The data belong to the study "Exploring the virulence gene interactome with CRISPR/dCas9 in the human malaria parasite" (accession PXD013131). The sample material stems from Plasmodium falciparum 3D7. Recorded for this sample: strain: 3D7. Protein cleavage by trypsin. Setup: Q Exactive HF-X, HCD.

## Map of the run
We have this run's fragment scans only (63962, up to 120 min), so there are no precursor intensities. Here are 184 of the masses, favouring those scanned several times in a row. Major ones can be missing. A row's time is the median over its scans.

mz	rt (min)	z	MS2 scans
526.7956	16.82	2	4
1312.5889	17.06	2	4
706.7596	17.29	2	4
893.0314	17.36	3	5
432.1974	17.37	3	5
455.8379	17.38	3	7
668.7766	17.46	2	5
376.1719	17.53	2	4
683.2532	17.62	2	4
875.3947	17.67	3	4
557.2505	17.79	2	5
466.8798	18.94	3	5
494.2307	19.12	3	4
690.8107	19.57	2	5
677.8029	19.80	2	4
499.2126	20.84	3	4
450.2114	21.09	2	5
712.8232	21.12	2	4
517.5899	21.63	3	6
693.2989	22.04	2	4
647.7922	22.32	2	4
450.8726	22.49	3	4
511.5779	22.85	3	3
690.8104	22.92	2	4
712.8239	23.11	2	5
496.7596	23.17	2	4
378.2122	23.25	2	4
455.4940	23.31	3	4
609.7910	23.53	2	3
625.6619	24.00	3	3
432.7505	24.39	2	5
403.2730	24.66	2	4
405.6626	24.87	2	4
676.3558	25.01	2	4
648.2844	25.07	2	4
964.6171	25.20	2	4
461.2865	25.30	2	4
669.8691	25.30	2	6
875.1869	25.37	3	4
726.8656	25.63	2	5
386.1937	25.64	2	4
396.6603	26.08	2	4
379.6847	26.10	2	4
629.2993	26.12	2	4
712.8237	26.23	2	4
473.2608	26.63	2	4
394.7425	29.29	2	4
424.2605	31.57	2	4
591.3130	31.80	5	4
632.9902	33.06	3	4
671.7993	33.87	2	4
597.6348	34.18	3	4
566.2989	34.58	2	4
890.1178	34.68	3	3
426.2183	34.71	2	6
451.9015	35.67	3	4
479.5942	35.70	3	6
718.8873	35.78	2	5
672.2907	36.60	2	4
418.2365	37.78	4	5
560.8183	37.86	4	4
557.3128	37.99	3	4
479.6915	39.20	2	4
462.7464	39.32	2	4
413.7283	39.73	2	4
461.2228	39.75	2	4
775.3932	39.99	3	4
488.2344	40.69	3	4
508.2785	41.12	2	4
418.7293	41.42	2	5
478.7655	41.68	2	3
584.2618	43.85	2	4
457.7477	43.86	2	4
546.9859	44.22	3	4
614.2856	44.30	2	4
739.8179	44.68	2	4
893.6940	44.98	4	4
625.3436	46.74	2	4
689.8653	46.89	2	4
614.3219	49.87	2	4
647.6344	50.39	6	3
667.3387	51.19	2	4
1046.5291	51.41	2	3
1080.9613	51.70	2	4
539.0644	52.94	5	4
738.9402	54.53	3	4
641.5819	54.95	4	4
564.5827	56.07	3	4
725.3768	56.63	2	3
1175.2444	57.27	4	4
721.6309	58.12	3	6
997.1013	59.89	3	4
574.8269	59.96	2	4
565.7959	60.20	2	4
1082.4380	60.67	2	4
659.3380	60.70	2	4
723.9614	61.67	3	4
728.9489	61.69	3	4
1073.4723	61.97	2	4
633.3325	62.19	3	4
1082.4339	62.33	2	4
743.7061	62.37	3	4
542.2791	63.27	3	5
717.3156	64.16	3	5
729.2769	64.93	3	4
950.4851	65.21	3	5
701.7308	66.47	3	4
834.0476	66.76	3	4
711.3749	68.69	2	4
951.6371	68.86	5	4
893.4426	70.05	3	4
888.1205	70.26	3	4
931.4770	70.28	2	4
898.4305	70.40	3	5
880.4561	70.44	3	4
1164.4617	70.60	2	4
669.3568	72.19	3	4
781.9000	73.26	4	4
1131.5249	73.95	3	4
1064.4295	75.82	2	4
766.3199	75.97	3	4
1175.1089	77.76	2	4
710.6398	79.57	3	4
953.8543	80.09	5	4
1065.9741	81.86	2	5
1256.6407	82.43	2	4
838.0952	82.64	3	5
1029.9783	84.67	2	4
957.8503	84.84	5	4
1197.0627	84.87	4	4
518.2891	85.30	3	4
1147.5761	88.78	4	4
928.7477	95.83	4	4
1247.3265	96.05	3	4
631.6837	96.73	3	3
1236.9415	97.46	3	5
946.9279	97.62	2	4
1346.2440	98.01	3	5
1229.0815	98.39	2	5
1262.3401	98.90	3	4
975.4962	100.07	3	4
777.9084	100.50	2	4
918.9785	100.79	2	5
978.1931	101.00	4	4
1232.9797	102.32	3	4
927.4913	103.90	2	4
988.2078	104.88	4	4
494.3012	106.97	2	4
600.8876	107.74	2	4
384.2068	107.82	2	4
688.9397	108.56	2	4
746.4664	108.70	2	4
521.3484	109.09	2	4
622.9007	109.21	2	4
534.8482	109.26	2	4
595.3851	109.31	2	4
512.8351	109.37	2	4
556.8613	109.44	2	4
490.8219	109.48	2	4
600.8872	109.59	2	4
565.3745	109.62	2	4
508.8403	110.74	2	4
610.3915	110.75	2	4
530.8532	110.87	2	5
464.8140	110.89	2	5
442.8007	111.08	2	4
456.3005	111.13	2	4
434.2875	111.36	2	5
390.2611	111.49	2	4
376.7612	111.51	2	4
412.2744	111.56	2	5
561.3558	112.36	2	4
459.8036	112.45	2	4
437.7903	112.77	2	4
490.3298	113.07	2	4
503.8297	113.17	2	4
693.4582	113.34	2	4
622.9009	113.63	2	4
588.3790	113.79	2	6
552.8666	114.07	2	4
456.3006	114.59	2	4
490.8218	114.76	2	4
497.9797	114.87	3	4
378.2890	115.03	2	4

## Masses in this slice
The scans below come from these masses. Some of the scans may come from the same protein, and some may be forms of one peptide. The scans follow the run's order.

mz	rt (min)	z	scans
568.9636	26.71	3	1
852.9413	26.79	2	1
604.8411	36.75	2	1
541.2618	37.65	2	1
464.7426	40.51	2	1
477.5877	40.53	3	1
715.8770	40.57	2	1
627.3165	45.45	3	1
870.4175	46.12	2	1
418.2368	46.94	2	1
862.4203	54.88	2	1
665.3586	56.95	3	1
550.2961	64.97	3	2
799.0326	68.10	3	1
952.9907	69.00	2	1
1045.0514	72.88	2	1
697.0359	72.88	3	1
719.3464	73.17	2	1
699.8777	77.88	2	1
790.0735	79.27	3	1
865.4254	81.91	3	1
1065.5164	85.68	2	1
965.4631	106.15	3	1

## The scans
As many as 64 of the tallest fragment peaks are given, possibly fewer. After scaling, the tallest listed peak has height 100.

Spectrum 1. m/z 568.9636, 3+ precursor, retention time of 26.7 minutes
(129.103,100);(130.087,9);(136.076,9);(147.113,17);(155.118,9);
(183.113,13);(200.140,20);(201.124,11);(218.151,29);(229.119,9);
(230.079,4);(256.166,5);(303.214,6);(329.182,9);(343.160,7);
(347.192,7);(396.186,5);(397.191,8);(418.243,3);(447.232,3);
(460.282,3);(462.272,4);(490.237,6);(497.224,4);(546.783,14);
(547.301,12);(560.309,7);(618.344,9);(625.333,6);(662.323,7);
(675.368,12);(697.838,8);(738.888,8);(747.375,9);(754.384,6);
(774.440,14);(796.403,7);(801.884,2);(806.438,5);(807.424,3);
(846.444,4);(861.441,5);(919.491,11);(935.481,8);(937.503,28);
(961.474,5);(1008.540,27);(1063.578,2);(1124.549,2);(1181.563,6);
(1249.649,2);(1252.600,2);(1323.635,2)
What it could be:
* LDNIDAKETSTVDRK [high, 99%]
Ion assignments: [(129.103, "y1-H2O"), (130.087, "y1-NH3"), (147.113, "y1"), (201.124, "a2"), (229.119, "b2"), (303.214, "y2"), (343.160, "b3"), (418.243, "y3"), (738.888, "y13(2+)"), (796.403, "y14(2+)"), (806.438, "y7"), (935.481, "y8"), (1063.578, "y9"), (1249.649, "y11")]

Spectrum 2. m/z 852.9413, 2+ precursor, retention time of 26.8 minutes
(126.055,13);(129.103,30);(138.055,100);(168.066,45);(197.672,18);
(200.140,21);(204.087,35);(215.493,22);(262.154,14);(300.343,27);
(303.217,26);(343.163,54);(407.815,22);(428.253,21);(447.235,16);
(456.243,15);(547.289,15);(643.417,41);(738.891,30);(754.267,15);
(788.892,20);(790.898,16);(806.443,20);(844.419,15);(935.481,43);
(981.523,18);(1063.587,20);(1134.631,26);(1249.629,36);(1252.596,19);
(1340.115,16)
The same neutral mass as scan 1, at another charge and at about the same time. The peaks in common include scan 1's b3, y2, y7, y8, y9, y11 and y13(2+).
What it could be:
* LDNIDAKETSTVDRK [high, 99%]
Ion assignments: [(129.103, "y1-H2O"), (303.217, "y2"), (343.163, "b3"), (428.253, "a4"), (456.243, "b4"), (738.891, "y13(2+)"), (806.443, "y7"), (844.419, "parent-NH3(2+)"), (935.481, "y8"), (1063.587, "y9"), (1134.631, "y10"), (1249.629, "y11")]

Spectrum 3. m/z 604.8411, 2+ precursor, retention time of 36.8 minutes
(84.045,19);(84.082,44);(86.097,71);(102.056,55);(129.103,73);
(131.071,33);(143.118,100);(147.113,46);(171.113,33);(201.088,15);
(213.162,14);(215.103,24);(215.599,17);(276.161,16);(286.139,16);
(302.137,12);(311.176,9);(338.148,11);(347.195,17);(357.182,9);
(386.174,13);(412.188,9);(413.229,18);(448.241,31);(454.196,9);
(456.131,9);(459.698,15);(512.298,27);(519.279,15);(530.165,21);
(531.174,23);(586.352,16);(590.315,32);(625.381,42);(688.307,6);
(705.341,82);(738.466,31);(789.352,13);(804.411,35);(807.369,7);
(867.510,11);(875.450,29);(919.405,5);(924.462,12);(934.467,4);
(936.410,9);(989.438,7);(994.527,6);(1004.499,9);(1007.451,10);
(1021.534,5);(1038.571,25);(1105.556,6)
What it could be:
* GIGNEIIVHTR [high, 99%]
Ion assignments: [(84.045, "immonium E-H2O"), (86.097, "immonium L/I"), (102.056, "immonium E"), (143.118, "a2"), (171.113, "b2"), (357.182, "int NEI"), (413.229, "y3"), (454.196, "b5-NH3"), (512.298, "y4"), (625.381, "y5"), (738.466, "y6"), (867.510, "y7"), (1038.571, "y9")]

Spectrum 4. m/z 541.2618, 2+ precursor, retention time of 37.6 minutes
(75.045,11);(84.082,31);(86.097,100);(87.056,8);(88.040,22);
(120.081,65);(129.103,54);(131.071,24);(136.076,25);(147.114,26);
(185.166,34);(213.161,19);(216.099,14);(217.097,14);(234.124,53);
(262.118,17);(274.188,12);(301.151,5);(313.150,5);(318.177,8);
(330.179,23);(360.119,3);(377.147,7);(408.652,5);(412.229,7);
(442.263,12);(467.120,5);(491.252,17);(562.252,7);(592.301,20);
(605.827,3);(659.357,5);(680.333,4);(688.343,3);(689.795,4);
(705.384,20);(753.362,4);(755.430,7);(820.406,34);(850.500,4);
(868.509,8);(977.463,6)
What it could be:
* NFDLTSQEK [high, 99%]
Ion assignments: [(84.082, "immonium K-NH3"), (86.097, "immonium L/I"), (87.056, "a1"), (88.040, "immonium D"), (120.081, "immonium F"), (129.103, "y1-H2O"), (147.114, "y1"), (216.099, "int SQ"), (234.124, "a2"), (262.118, "b2"), (360.119, "b3-NH3"), (377.147, "b3"), (491.252, "y4"), (592.301, "y5"), (688.343, "y6-NH3"), (705.384, "y6"), (820.406, "y7")]

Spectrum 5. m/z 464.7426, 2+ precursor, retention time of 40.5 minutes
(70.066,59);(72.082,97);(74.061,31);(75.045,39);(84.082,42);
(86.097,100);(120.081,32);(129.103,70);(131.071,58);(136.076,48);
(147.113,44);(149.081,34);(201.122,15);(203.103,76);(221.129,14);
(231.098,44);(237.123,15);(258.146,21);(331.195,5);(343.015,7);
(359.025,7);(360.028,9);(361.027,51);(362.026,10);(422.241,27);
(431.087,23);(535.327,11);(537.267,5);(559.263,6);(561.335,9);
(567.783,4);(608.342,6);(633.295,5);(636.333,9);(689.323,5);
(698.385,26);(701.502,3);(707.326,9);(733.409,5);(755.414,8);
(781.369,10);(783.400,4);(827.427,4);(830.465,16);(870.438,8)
What it could be:
* TEYLFQK [high, 99%]
Ion assignments: [(74.061, "a1"), (84.082, "immonium K-NH3"), (86.097, "immonium L/I"), (120.081, "immonium F"), (129.103, "y1-H2O"), (136.076, "immonium Y"), (147.113, "y1"), (203.103, "a2"), (231.098, "b2"), (258.146, "y2-NH3"), (422.241, "y3"), (535.327, "y4"), (698.385, "y5"), (827.427, "y6")]

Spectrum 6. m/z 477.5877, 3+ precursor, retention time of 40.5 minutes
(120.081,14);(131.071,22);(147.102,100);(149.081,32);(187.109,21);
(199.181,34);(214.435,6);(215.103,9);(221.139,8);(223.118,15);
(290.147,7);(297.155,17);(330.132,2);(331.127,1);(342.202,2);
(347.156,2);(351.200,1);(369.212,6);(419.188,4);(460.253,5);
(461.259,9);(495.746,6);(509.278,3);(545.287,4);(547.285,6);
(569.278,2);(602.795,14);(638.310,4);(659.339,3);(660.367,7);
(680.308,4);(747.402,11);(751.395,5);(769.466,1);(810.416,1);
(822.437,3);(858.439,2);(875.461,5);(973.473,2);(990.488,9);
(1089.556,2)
What it could be:
* IIDVDQSLKEDR [high, 99%]
Ion assignments: [(199.181, "a2"), (290.147, "y2"), (330.132, "int DVD"), (331.127, "int DQS"), (342.202, "b3"), (419.188, "y3"), (495.746, "y8(2+)"), (545.287, "y9(2+)"), (547.285, "y4"), (602.795, "y10(2+)"), (659.339, "y11(2+)"), (660.367, "y5"), (747.402, "y6"), (858.439, "y7-NH3"), (875.461, "y7"), (990.488, "y8"), (1089.556, "y9")]

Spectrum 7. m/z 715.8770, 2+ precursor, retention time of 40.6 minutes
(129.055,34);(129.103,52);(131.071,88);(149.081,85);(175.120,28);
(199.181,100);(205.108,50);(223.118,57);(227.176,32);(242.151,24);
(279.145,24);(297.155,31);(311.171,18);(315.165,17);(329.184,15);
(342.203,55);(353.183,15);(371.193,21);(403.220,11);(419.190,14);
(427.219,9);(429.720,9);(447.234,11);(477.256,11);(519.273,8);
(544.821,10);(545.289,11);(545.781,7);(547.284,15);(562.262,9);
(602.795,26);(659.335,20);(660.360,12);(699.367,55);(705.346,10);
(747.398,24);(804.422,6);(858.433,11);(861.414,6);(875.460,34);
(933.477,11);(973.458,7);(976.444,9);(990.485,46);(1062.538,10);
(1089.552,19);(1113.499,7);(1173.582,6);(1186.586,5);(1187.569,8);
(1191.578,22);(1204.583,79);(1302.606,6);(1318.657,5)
Same neutral mass as scan 6, in a different charge state and at about the same time. Recurring here: scan 6's y5, y6, y7, y8, y9, y9(2+), y10(2+) and y11(2+).
What it could be:
* IIDVDQSLKEDR [high, 99%]
Ion assignments: [(175.120, "y1"), (199.181, "a2"), (227.176, "b2"), (311.171, "int QSL-H2O"), (329.184, "int QSL"), (342.203, "b3"), (419.190, "y3"), (429.720, "y7-NH3(2+)"), (545.289, "y9(2+)"), (547.284, "y4"), (602.795, "y10(2+)"), (659.335, "y11(2+)"), (660.360, "y5"), (747.398, "y6"), (858.433, "y7-NH3"), (875.460, "y7"), (973.458, "y8-NH3"), (990.485, "y8"), (1089.552, "y9"), (1186.586, "y10-H2O"), (1187.569, "y10-NH3"), (1204.583, "y10")]

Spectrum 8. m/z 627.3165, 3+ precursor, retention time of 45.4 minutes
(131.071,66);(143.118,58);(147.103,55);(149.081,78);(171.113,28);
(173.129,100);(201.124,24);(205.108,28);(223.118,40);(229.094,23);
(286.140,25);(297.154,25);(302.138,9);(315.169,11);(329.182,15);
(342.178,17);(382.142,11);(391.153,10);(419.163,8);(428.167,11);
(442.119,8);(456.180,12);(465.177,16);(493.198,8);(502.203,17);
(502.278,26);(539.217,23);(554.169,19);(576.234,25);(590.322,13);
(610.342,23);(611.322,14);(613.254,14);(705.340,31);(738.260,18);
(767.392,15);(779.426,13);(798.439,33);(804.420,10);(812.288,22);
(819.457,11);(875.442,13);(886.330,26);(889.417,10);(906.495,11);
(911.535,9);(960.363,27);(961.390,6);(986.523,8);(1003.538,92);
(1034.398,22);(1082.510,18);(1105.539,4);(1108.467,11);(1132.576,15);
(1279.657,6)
What it could be:
* SIQASNFEPSGSMQLKR [fairly high, 90%]
Ion assignments: [(173.129, "a2"), (201.124, "b2"), (329.182, "b3"), (502.278, "y9(2+)"), (767.392, "y14-H2O(2+)"), (819.457, "y7"), (906.495, "y8"), (986.523, "y9-NH3"), (1003.538, "y9"), (1132.576, "y10"), (1279.657, "y11")]

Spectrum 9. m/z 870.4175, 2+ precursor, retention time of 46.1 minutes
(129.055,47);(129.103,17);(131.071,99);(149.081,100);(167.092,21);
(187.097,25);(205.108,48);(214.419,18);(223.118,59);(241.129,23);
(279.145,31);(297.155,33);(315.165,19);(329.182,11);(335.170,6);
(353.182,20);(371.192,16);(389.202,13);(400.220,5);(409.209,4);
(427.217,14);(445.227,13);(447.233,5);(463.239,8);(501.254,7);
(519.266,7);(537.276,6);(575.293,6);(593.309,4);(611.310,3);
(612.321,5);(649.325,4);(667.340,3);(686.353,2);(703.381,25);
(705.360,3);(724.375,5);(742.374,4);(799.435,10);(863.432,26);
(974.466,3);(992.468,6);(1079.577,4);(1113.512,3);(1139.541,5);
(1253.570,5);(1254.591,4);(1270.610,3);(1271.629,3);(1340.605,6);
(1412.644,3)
Relative to scan 8, the neutral mass is about 140.11 Da lighter. Shared peaks include scan 8's b3. Moved by the same mass: scan 8's y9 to 863.432 (y8 here), y10 to 992.468 (y9 here), y11 to 1139.541 (y10 here).
What it could be:
* SIQASNFEPSGSM(+15.99)QLK [fairly high, 90%]
Ion assignments: [(129.103, "y1-H2O"), (329.182, "b3"), (400.220, "b4"), (799.435, "y8-CH4SO"), (863.432, "y8"), (974.466, "b9"), (992.468, "y9"), (1139.541, "y10"), (1253.570, "y11"), (1340.605, "y12")]

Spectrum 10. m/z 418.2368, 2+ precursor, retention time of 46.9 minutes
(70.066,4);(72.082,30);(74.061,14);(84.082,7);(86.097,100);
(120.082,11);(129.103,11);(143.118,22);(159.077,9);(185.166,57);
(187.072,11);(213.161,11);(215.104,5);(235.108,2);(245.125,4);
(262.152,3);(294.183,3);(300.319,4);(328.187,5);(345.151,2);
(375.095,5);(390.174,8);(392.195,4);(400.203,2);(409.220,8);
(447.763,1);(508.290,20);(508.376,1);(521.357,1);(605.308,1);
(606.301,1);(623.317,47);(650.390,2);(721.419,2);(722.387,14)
What it could be:
* IVDVFSR [high, 99%]
Ion assignments: [(72.082, "immonium V"), (86.097, "immonium L/I"), (120.082, "immonium F"), (185.166, "a2"), (213.161, "b2"), (215.104, "int VD"), (235.108, "int FS"), (245.125, "y2-NH3"), (262.152, "y2"), (328.187, "b3"), (392.195, "y3-NH3"), (409.220, "y3"), (508.290, "y4"), (605.308, "y5-H2O"), (623.317, "y5"), (722.387, "y6")]

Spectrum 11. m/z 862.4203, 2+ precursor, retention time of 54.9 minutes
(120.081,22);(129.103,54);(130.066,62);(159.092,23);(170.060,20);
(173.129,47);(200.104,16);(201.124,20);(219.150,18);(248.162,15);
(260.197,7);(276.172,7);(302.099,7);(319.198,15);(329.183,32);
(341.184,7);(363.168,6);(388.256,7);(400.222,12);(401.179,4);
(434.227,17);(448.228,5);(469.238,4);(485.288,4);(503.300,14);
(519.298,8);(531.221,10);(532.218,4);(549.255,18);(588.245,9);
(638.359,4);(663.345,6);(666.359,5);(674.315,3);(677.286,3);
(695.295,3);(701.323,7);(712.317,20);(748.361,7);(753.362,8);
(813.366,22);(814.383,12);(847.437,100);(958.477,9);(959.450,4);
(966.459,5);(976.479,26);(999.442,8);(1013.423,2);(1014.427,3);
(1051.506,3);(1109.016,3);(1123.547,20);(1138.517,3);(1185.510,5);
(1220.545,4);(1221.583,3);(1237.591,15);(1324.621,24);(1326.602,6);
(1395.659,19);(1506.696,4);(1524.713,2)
Relative to scan 9, this peptide measures about 15.99 Da lighter. Shared peaks include scan 9's b3 and b4. Shifted by that mass: scan 9's y8 to 847.437, y9 to 976.479, y10 to 1123.547, y11 to 1237.591, y12 to 1324.621.
What it could be:
* SIQASNFEPSGSMQLK [high, 99%]
Ion assignments: [(120.081, "immonium F"), (129.103, "y1-H2O"), (173.129, "a2"), (200.104, "int QA"), (201.124, "b2"), (260.197, "y2"), (329.183, "b3"), (388.256, "y3"), (400.222, "b4"), (401.179, "int QASN"), (469.238, "b5-H2O"), (519.298, "y4"), (588.245, "int PSGSMQ"), (663.345, "y6"), (748.361, "b7"), (753.362, "y14-H2O(2+)"), (847.437, "y8"), (958.477, "y9-H2O"), (959.450, "y9-NH3"), (976.479, "y9"), (1123.547, "y10"), (1237.591, "y11"), (1324.621, "y12"), (1395.659, "y13"), (1506.696, "y14-NH3")]

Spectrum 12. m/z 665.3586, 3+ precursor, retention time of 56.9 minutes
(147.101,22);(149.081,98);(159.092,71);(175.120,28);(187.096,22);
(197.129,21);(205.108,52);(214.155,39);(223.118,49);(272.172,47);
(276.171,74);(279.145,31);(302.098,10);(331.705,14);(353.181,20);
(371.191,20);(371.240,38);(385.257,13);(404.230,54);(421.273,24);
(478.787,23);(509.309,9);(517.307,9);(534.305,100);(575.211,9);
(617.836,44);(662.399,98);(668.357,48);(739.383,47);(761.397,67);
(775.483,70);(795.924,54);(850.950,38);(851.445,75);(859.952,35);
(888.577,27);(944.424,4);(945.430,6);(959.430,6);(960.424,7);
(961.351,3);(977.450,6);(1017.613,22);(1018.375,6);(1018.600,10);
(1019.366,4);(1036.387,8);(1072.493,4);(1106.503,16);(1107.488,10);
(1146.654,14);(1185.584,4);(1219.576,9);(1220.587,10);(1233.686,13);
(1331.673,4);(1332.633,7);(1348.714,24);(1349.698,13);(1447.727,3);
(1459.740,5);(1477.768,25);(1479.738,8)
What it could be:
* FKQIEDSEEIIKYVPR [high, 99%]
Ion assignments: [(175.120, "y1"), (197.129, "int VP"), (272.172, "y2"), (276.171, "b2"), (331.705, "y5(2+)"), (353.181, "int QIE-H2O"), (371.191, "int QIE"), (371.240, "y3"), (404.230, "b3"), (509.309, "y8(2+)"), (534.305, "y4"), (662.399, "y5"), (739.383, "y12(2+)"), (775.483, "y6"), (795.924, "y13(2+)"), (850.950, "y14-H2O(2+)"), (851.445, "y14-NH3(2+)"), (859.952, "y14(2+)"), (960.424, "b8-NH3"), (977.450, "b8"), (1017.613, "y8"), (1106.503, "b9"), (1146.654, "y9"), (1219.576, "b10"), (1220.587, "b10 isotope"), (1233.686, "y10"), (1348.714, "y11"), (1459.740, "y12-H2O"), (1477.768, "y12")]

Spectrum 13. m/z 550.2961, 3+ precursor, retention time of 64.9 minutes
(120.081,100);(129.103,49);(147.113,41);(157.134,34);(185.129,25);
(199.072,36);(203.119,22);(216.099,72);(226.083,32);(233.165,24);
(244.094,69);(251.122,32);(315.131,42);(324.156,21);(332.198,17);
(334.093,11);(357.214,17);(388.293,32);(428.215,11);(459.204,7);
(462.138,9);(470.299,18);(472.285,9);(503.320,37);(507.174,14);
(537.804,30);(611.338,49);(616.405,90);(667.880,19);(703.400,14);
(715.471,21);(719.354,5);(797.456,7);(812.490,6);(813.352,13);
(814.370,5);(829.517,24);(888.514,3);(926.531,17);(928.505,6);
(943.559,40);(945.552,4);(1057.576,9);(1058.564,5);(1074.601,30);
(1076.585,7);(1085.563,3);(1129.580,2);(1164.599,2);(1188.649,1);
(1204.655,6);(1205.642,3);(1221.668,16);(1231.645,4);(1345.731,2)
What it could be:
* NEALFMNNVIDKIK [high, 99%]
Ion assignments: [(120.081, "immonium F"), (129.103, "y1-H2O"), (147.113, "y1"), (157.134, "int AL-CO"), (185.129, "int AL"), (216.099, "a2"), (226.083, "b2-H2O"), (244.094, "b2"), (315.131, "b3"), (332.198, "int ALF"), (357.214, "int IDK"), (388.293, "y3"), (428.215, "b4"), (459.204, "int MNNV"), (470.299, "int IDKI"), (472.285, "y8(2+)"), (503.320, "y4"), (537.804, "y9(2+)"), (611.338, "y10(2+)"), (616.405, "y5"), (667.880, "y11(2+)"), (703.400, "y12(2+)"), (715.471, "y6"), (812.490, "y7-NH3"), (829.517, "y7"), (926.531, "y8-NH3"), (943.559, "y8"), (1057.576, "y9-NH3"), (1074.601, "y9"), (1221.668, "y10")]

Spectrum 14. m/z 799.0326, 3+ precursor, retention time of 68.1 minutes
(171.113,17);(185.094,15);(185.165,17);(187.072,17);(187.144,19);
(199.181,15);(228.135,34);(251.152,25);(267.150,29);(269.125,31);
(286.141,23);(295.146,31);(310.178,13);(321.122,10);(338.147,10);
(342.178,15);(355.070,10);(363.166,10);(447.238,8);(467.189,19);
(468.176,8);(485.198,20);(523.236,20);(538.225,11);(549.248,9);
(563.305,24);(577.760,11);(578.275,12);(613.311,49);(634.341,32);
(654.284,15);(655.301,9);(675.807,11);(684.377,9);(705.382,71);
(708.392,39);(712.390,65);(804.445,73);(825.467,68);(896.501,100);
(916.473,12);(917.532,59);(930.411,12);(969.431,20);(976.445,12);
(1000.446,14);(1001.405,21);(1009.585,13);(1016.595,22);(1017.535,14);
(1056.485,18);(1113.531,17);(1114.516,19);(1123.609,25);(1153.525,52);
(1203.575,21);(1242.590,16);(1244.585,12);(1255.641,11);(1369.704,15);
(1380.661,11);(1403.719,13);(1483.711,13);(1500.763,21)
What it could be:
* IKPPSM(+15.99)DEQAEPSAMLMNMMK [fairly high, 90%]
Ion assignments: [(523.236, "y4"), (654.284, "y5"), (969.431, "y8"), (1056.485, "y9"), (1113.531, "b10"), (1153.525, "y10"), (1242.590, "b11")]

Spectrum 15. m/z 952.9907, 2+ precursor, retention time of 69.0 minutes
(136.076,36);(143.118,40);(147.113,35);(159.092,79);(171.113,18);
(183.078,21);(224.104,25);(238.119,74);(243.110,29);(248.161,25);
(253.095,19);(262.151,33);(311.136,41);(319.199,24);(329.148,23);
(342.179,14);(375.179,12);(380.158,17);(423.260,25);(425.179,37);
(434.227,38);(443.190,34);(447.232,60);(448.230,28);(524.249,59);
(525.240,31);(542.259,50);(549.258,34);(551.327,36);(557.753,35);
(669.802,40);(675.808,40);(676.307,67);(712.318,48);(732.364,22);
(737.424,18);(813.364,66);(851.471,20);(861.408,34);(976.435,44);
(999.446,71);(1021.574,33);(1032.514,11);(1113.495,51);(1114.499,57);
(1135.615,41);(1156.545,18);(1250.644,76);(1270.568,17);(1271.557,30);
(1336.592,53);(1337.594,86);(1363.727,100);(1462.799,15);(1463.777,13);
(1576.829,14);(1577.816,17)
What it could be:
* EAQNVIDNGLNSVQYLK [high, 99%]
Ion assignments: [(136.076, "immonium Y"), (147.113, "y1"), (183.078, "b2-H2O"), (311.136, "b3-H2O"), (329.148, "b3"), (342.179, "int QNV"), (423.260, "y3"), (425.179, "b4-H2O"), (443.190, "b4"), (524.249, "b5-H2O"), (542.259, "b5"), (551.327, "y4"), (737.424, "y6"), (851.471, "y7"), (1021.574, "y9"), (1135.615, "y10"), (1250.644, "y11"), (1363.727, "y12"), (1462.799, "y13"), (1576.829, "y14")]

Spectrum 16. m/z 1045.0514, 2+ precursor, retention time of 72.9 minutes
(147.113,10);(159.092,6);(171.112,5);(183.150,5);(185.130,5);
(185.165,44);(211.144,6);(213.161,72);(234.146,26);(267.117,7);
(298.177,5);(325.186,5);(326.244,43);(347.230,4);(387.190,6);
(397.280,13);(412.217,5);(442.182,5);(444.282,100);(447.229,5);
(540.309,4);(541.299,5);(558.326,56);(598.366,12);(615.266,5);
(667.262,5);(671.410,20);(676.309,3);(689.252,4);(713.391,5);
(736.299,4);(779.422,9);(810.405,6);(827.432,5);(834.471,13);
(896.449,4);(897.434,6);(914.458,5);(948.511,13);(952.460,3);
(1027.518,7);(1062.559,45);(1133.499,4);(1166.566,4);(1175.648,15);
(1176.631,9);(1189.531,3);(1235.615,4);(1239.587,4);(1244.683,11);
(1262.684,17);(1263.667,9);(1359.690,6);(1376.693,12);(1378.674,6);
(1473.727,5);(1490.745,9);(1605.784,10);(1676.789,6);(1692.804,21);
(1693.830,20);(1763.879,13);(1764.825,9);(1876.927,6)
What it could be:
* VILASDNNSINNYINPLSK [high, 99%]
Ion assignments: [(147.113, "y1"), (183.150, "int PL-CO"), (185.130, "int LA"), (185.165, "a2"), (211.144, "int PL"), (213.161, "b2"), (234.146, "y2"), (298.177, "int PLS"), (325.186, "int INP"), (326.244, "b3"), (347.230, "y3"), (387.190, "int LASD"), (397.280, "b4"), (412.217, "int NPLS"), (444.282, "y4"), (540.309, "y5-H2O"), (541.299, "y5-NH3"), (558.326, "y5"), (671.410, "y6"), (713.391, "b7"), (810.405, "b8-NH3"), (827.432, "b8"), (834.471, "y7"), (896.449, "b9-H2O"), (897.434, "b9-NH3"), (914.458, "b9"), (948.511, "y8"), (1062.559, "y9"), (1175.648, "y10"), (1244.683, "y11-H2O"), (1262.684, "y11"), (1359.690, "y12-NH3"), (1376.693, "y12"), (1473.727, "y13-NH3"), (1490.745, "y13"), (1605.784, "y14"), (1692.804, "y15"), (1763.879, "y16"), (1876.927, "y17")]

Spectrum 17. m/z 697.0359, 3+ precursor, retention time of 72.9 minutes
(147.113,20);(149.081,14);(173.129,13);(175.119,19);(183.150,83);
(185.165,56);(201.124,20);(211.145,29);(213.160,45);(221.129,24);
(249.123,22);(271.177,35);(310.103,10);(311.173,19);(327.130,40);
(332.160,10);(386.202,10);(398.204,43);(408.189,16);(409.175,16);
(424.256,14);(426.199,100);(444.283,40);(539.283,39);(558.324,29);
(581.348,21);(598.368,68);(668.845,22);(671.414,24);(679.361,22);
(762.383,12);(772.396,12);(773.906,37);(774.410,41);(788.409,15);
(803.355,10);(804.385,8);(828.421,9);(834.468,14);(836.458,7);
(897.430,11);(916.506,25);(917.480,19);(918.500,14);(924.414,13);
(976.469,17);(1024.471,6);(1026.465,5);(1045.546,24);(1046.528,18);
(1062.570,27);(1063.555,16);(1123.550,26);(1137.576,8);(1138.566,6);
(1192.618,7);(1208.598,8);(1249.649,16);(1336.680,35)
The same neutral mass as scan 16, at another charge and at about the same time. Shared peaks include that scan's b2, y1, y4, y5, y6, y7 and y9.
What it could be:
* VILASDNNSINNYINPLSK [fairly high, 90%]
Ion assignments: [(147.113, "y1"), (185.165, "a2"), (213.160, "b2"), (444.283, "y4"), (558.324, "y5"), (671.414, "y6"), (834.468, "y7"), (897.430, "b9-NH3"), (1045.546, "y9-NH3"), (1062.570, "y9")]

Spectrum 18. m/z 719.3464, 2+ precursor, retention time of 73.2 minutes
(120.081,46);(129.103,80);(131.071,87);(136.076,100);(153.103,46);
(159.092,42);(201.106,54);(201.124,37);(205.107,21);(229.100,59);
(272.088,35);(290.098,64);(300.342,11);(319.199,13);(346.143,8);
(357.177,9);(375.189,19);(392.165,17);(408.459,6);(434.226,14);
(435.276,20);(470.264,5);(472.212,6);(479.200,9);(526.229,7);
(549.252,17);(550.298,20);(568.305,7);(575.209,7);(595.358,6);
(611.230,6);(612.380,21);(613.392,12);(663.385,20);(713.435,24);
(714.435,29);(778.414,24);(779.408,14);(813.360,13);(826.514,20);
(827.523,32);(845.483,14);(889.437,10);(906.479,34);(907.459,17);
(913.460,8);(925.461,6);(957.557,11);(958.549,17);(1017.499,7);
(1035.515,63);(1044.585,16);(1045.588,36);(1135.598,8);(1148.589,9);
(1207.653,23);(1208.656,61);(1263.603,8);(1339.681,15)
What it could be:
* SSDIEQDIDFLR [high, 99%]
Ion assignments: [(120.081, "immonium F"), (272.088, "b3-H2O"), (290.098, "b3"), (357.177, "int QDI"), (435.276, "y3"), (550.298, "y4"), (663.385, "y5"), (778.414, "y6"), (889.437, "y7-NH3"), (906.479, "y7"), (1017.499, "y8-H2O"), (1035.515, "y8"), (1148.589, "y9"), (1263.603, "y10")]

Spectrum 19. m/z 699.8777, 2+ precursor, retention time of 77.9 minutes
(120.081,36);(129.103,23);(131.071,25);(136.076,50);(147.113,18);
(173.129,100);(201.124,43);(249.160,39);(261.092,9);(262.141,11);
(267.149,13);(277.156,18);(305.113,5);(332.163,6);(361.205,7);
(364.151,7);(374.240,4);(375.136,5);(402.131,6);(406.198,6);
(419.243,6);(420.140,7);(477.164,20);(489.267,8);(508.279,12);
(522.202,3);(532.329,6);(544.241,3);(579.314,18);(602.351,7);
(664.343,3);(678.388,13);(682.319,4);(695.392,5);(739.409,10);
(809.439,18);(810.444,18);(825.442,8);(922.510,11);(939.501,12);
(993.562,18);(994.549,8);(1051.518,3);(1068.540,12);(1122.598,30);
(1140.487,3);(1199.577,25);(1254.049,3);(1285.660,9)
What it could be:
* IYEALNYIMIR [high, 99%]
Ion assignments: [(136.076, "immonium Y"), (249.160, "a2"), (277.156, "b2"), (364.151, "int YEA"), (406.198, "b3"), (419.243, "y3"), (532.329, "y4"), (695.392, "y5"), (809.439, "y6"), (810.444, "y6 isotope"), (922.510, "y7"), (993.562, "y8"), (1122.598, "y9"), (1285.660, "y10")]
Apparently also in the isolation window: TVMENFVAFVDK, 2+, precursor 700.35. Ions: y1 147.113, b2 201.124, y2 262.141, b3 332.163, y4 508.279, y5 579.314, y6 678.388, y8 939.501, y9 1068.540, y10 1199.577

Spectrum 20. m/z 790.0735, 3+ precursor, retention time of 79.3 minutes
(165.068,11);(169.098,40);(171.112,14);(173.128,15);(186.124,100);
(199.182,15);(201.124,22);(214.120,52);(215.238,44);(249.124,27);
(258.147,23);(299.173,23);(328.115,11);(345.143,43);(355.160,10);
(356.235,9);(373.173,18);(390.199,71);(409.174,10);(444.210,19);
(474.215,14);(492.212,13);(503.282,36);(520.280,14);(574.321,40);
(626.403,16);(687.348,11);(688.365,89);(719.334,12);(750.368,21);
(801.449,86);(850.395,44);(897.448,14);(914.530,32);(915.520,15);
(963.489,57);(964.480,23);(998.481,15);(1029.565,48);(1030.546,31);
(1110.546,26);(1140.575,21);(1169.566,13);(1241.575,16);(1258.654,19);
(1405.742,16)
What it could be:
* NVTEKDYIFTQDLINAINEK [high, 99%]
Ion assignments: [(173.128, "int VT-CO"), (186.124, "a2"), (201.124, "int VT"), (214.120, "b2"), (249.124, "int FT"), (258.147, "y2-H2O"), (299.173, "int INA"), (345.143, "int TQD"), (373.173, "y3-NH3"), (390.199, "y3"), (444.210, "b4"), (492.212, "int FTQD"), (503.282, "y4"), (520.280, "int KDYI"), (574.321, "y5"), (688.365, "y6"), (719.334, "b12-NH3(2+)"), (801.449, "y7"), (850.395, "b7"), (914.530, "y8"), (963.489, "b8"), (1029.565, "y9"), (1110.546, "b9"), (1140.575, "y10-NH3"), (1258.654, "y11"), (1405.742, "y12")]

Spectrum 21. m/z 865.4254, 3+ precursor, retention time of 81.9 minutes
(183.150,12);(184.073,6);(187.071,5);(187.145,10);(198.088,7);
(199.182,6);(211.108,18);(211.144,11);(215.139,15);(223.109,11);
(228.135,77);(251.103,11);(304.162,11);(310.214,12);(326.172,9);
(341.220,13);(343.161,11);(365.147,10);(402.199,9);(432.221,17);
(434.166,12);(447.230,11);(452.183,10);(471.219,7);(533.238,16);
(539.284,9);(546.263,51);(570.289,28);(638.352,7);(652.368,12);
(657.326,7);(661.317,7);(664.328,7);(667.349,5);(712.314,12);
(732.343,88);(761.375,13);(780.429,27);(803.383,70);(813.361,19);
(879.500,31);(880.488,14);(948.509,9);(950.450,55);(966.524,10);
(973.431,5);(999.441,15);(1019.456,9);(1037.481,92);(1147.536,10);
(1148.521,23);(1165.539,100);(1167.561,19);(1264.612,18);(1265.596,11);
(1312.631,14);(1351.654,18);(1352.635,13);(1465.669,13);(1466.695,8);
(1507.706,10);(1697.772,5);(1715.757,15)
What it could be:
* VQLNDPIVSYNSVQSFAWNQER [high, 99%]
Ion assignments: [(183.150, "int PI-CO"), (211.108, "b2-NH3"), (211.144, "int PI"), (223.109, "int SY-CO"), (228.135, "b2"), (251.103, "int SY"), (304.162, "y2"), (310.214, "int PIV"), (326.172, "int DPI"), (341.220, "b3"), (343.161, "int LND"), (365.147, "int SYN"), (402.199, "y6(2+)"), (432.221, "y3"), (471.219, "int QLND"), (546.263, "y4"), (570.289, "b5"), (667.349, "b6"), (732.343, "y5"), (780.429, "b7"), (803.383, "y6"), (879.500, "b8"), (948.509, "b9-H2O"), (950.450, "y7"), (966.524, "b9"), (1037.481, "y8"), (1147.536, "y9-H2O"), (1148.521, "y9-NH3"), (1165.539, "y9"), (1264.612, "y10"), (1351.654, "y11"), (1465.669, "y12"), (1697.772, "y14-H2O")]

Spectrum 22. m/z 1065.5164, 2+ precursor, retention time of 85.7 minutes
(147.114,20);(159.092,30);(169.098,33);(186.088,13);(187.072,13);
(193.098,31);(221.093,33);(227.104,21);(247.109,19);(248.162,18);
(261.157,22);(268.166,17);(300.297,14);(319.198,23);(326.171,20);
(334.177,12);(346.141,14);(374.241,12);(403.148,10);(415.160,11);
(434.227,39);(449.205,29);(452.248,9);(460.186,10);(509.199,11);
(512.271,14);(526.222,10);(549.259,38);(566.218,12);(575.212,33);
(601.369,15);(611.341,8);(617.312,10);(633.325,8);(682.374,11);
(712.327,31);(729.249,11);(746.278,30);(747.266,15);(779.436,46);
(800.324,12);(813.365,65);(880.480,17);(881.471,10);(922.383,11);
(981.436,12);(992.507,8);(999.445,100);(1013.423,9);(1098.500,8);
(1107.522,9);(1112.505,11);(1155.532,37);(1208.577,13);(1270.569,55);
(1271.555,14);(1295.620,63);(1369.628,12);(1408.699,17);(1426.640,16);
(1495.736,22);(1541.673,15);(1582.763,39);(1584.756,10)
What it could be:
* GYLDVSSISTDDEFNLINK [high, 99%]
Ion assignments: [(147.114, "y1"), (193.098, "a2"), (221.093, "b2"), (261.157, "y2"), (334.177, "b3"), (374.241, "y3"), (449.205, "b4"), (601.369, "y5"), (992.507, "y8"), (1208.577, "y10"), (1295.620, "y11"), (1408.699, "y12"), (1495.736, "y13"), (1582.763, "y14")]
Apparently also in the isolation window: QYANDNGVDGVWTYDDATK, 2+, precursor 1066.47. Ions: y2 248.162, y3 319.198, y4 434.227, y7 813.365, y8 999.445, y10 1155.532, y11 1270.569, y12 1369.628

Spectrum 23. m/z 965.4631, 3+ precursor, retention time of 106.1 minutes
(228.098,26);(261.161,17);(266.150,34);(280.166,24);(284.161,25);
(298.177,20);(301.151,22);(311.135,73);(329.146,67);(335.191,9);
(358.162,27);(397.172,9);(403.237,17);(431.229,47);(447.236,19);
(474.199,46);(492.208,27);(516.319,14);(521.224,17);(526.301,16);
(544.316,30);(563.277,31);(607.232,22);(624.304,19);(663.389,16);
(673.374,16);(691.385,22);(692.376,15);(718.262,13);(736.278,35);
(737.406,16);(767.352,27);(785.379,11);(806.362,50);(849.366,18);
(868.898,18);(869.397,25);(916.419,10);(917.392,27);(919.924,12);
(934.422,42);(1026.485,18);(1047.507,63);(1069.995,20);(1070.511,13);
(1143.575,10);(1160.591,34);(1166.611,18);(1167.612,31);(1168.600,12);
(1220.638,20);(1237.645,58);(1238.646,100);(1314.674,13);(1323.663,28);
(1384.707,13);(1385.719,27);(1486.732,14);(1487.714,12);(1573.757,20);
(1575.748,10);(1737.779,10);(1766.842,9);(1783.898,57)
What it could be:
* (+42.01)-ANTYDELYVPLSYYILQNEGGNTSK [high, 99%]
Ion assignments: [(228.098, "b2"), (280.166, "int PLS-H2O"), (298.177, "int PLS"), (301.151, "a3"), (311.135, "b3-H2O"), (329.146, "b3"), (335.191, "y3"), (358.162, "int DEL"), (431.229, "y4-H2O"), (474.199, "b4-H2O"), (492.208, "b4"), (521.224, "int YDEL"), (563.277, "y6"), (607.232, "b5"), (624.304, "int PLSYY"), (718.262, "b6-H2O"), (736.278, "b6"), (806.362, "y8"), (849.366, "b7"), (916.419, "y9-H2O"), (917.392, "y9-NH3"), (934.422, "y9"), (1047.507, "y10"), (1143.575, "y11-NH3"), (1160.591, "y11"), (1323.663, "y12"), (1486.732, "y13"), (1573.757, "y14"), (1766.842, "y16-NH3"), (1783.898, "y16")]

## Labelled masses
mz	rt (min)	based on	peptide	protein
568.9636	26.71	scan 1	LDNIDAKETSTVDRK	Inner membrane complex protein 1c, putative (Q8IK01)
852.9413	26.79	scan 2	LDNIDAKETSTVDRK	Inner membrane complex protein 1c, putative (Q8IK01)
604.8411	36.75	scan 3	GIGNEIIVHTR	Rhoptry neck protein 5 (C0H4V4)
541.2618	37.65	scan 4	NFDLTSQEK	Multidrug resistance protein 2 (Q8IKZ6)
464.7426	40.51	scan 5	TEYLFQK	Multidrug resistance protein 2 (Q8IKZ6)
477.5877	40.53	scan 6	IIDVDQSLKEDR	Protein transport protein SEC61 subunit alpha (Q8IDN6)
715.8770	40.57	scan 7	IIDVDQSLKEDR	Protein transport protein SEC61 subunit alpha (Q8IDN6)
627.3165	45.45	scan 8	SIQASNFEPSGSMQLKR	Inner membrane complex protein 1c, putative (Q8IK01)
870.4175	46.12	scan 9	SIQASNFEPSGSM(+15.99)QLK	Inner membrane complex protein 1c, putative (Q8IK01)
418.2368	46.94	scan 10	IVDVFSR	GTP cyclohydrolase 1 (Q8I5H7)
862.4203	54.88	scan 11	SIQASNFEPSGSMQLK	Inner membrane complex protein 1c, putative (Q8IK01)
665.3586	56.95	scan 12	FKQIEDSEEIIKYVPR	Inner membrane complex protein 1c, putative (Q8IK01)
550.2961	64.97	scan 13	NEALFMNNVIDKIK	60S ribosomal protein L6, putative (A0A5K1K8V8)
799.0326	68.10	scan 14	IKPPSM(+15.99)DEQAEPSAMLMNMMK	Calcyclin-binding protein (Q8I542)
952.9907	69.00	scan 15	EAQNVIDNGLNSVQYLK	Rhoptry neck protein 5 (C0H4V4)
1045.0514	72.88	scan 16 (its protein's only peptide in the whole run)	VILASDNNSINNYINPLSK	Uncharacterized protein (Q8IIE3) (rests on one peptide)
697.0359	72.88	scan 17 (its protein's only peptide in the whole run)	VILASDNNSINNYINPLSK	Uncharacterized protein (Q8IIE3) (rests on one peptide)
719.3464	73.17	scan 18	SSDIEQDIDFLR	non-specific serine/threonine protein kinase (Q8IJN3)
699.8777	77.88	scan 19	IYEALNYIMIR	26S proteasome regulatory subunit RPN7, putative (Q8II71)
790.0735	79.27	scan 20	NVTEKDYIFTQDLINAINEK	Isocitrate dehydrogenase [NADP] (Q8I6T2)
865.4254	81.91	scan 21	VQLNDPIVSYNSVQSFAWNQER	Calcyclin-binding protein (Q8I542)
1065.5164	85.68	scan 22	GYLDVSSISTDDEFNLINK	Rhoptry neck protein 5 (C0H4V4)
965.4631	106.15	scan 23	(+42.01)-ANTYDELYVPLSYYILQNEGGNTSK	Elongation factor 1-delta, putative (O97319)

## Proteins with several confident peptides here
- Scans 1, 2, 8, 9, 11 and 12: 4 peptides of Inner membrane complex protein 1c, putative (PF3D7_1003600, Q8IK01). These scans cover residues 14-28, 140-155 and 248-264 of its 281 residues.
- Scans 3, 15 and 22: 3 peptides of Rhoptry neck protein 5 (PF3D7_0817700, C0H4V4). These scans cover residues 410-428, 835-851 and 1144-1154 of its 1156 residues.
- Scans 4 and 5: 2 peptides of Multidrug resistance protein 2 (PF3D7_1447900, Q8IKZ6). These scans cover residues 672-680 and 858-864 of its 1024 residues.
- Scans 14 and 21: 2 peptides of Calcyclin-binding protein (PF3D7_1238100, Q8I542). These scans cover residues 63-84 and 175-195 of its 228 residues.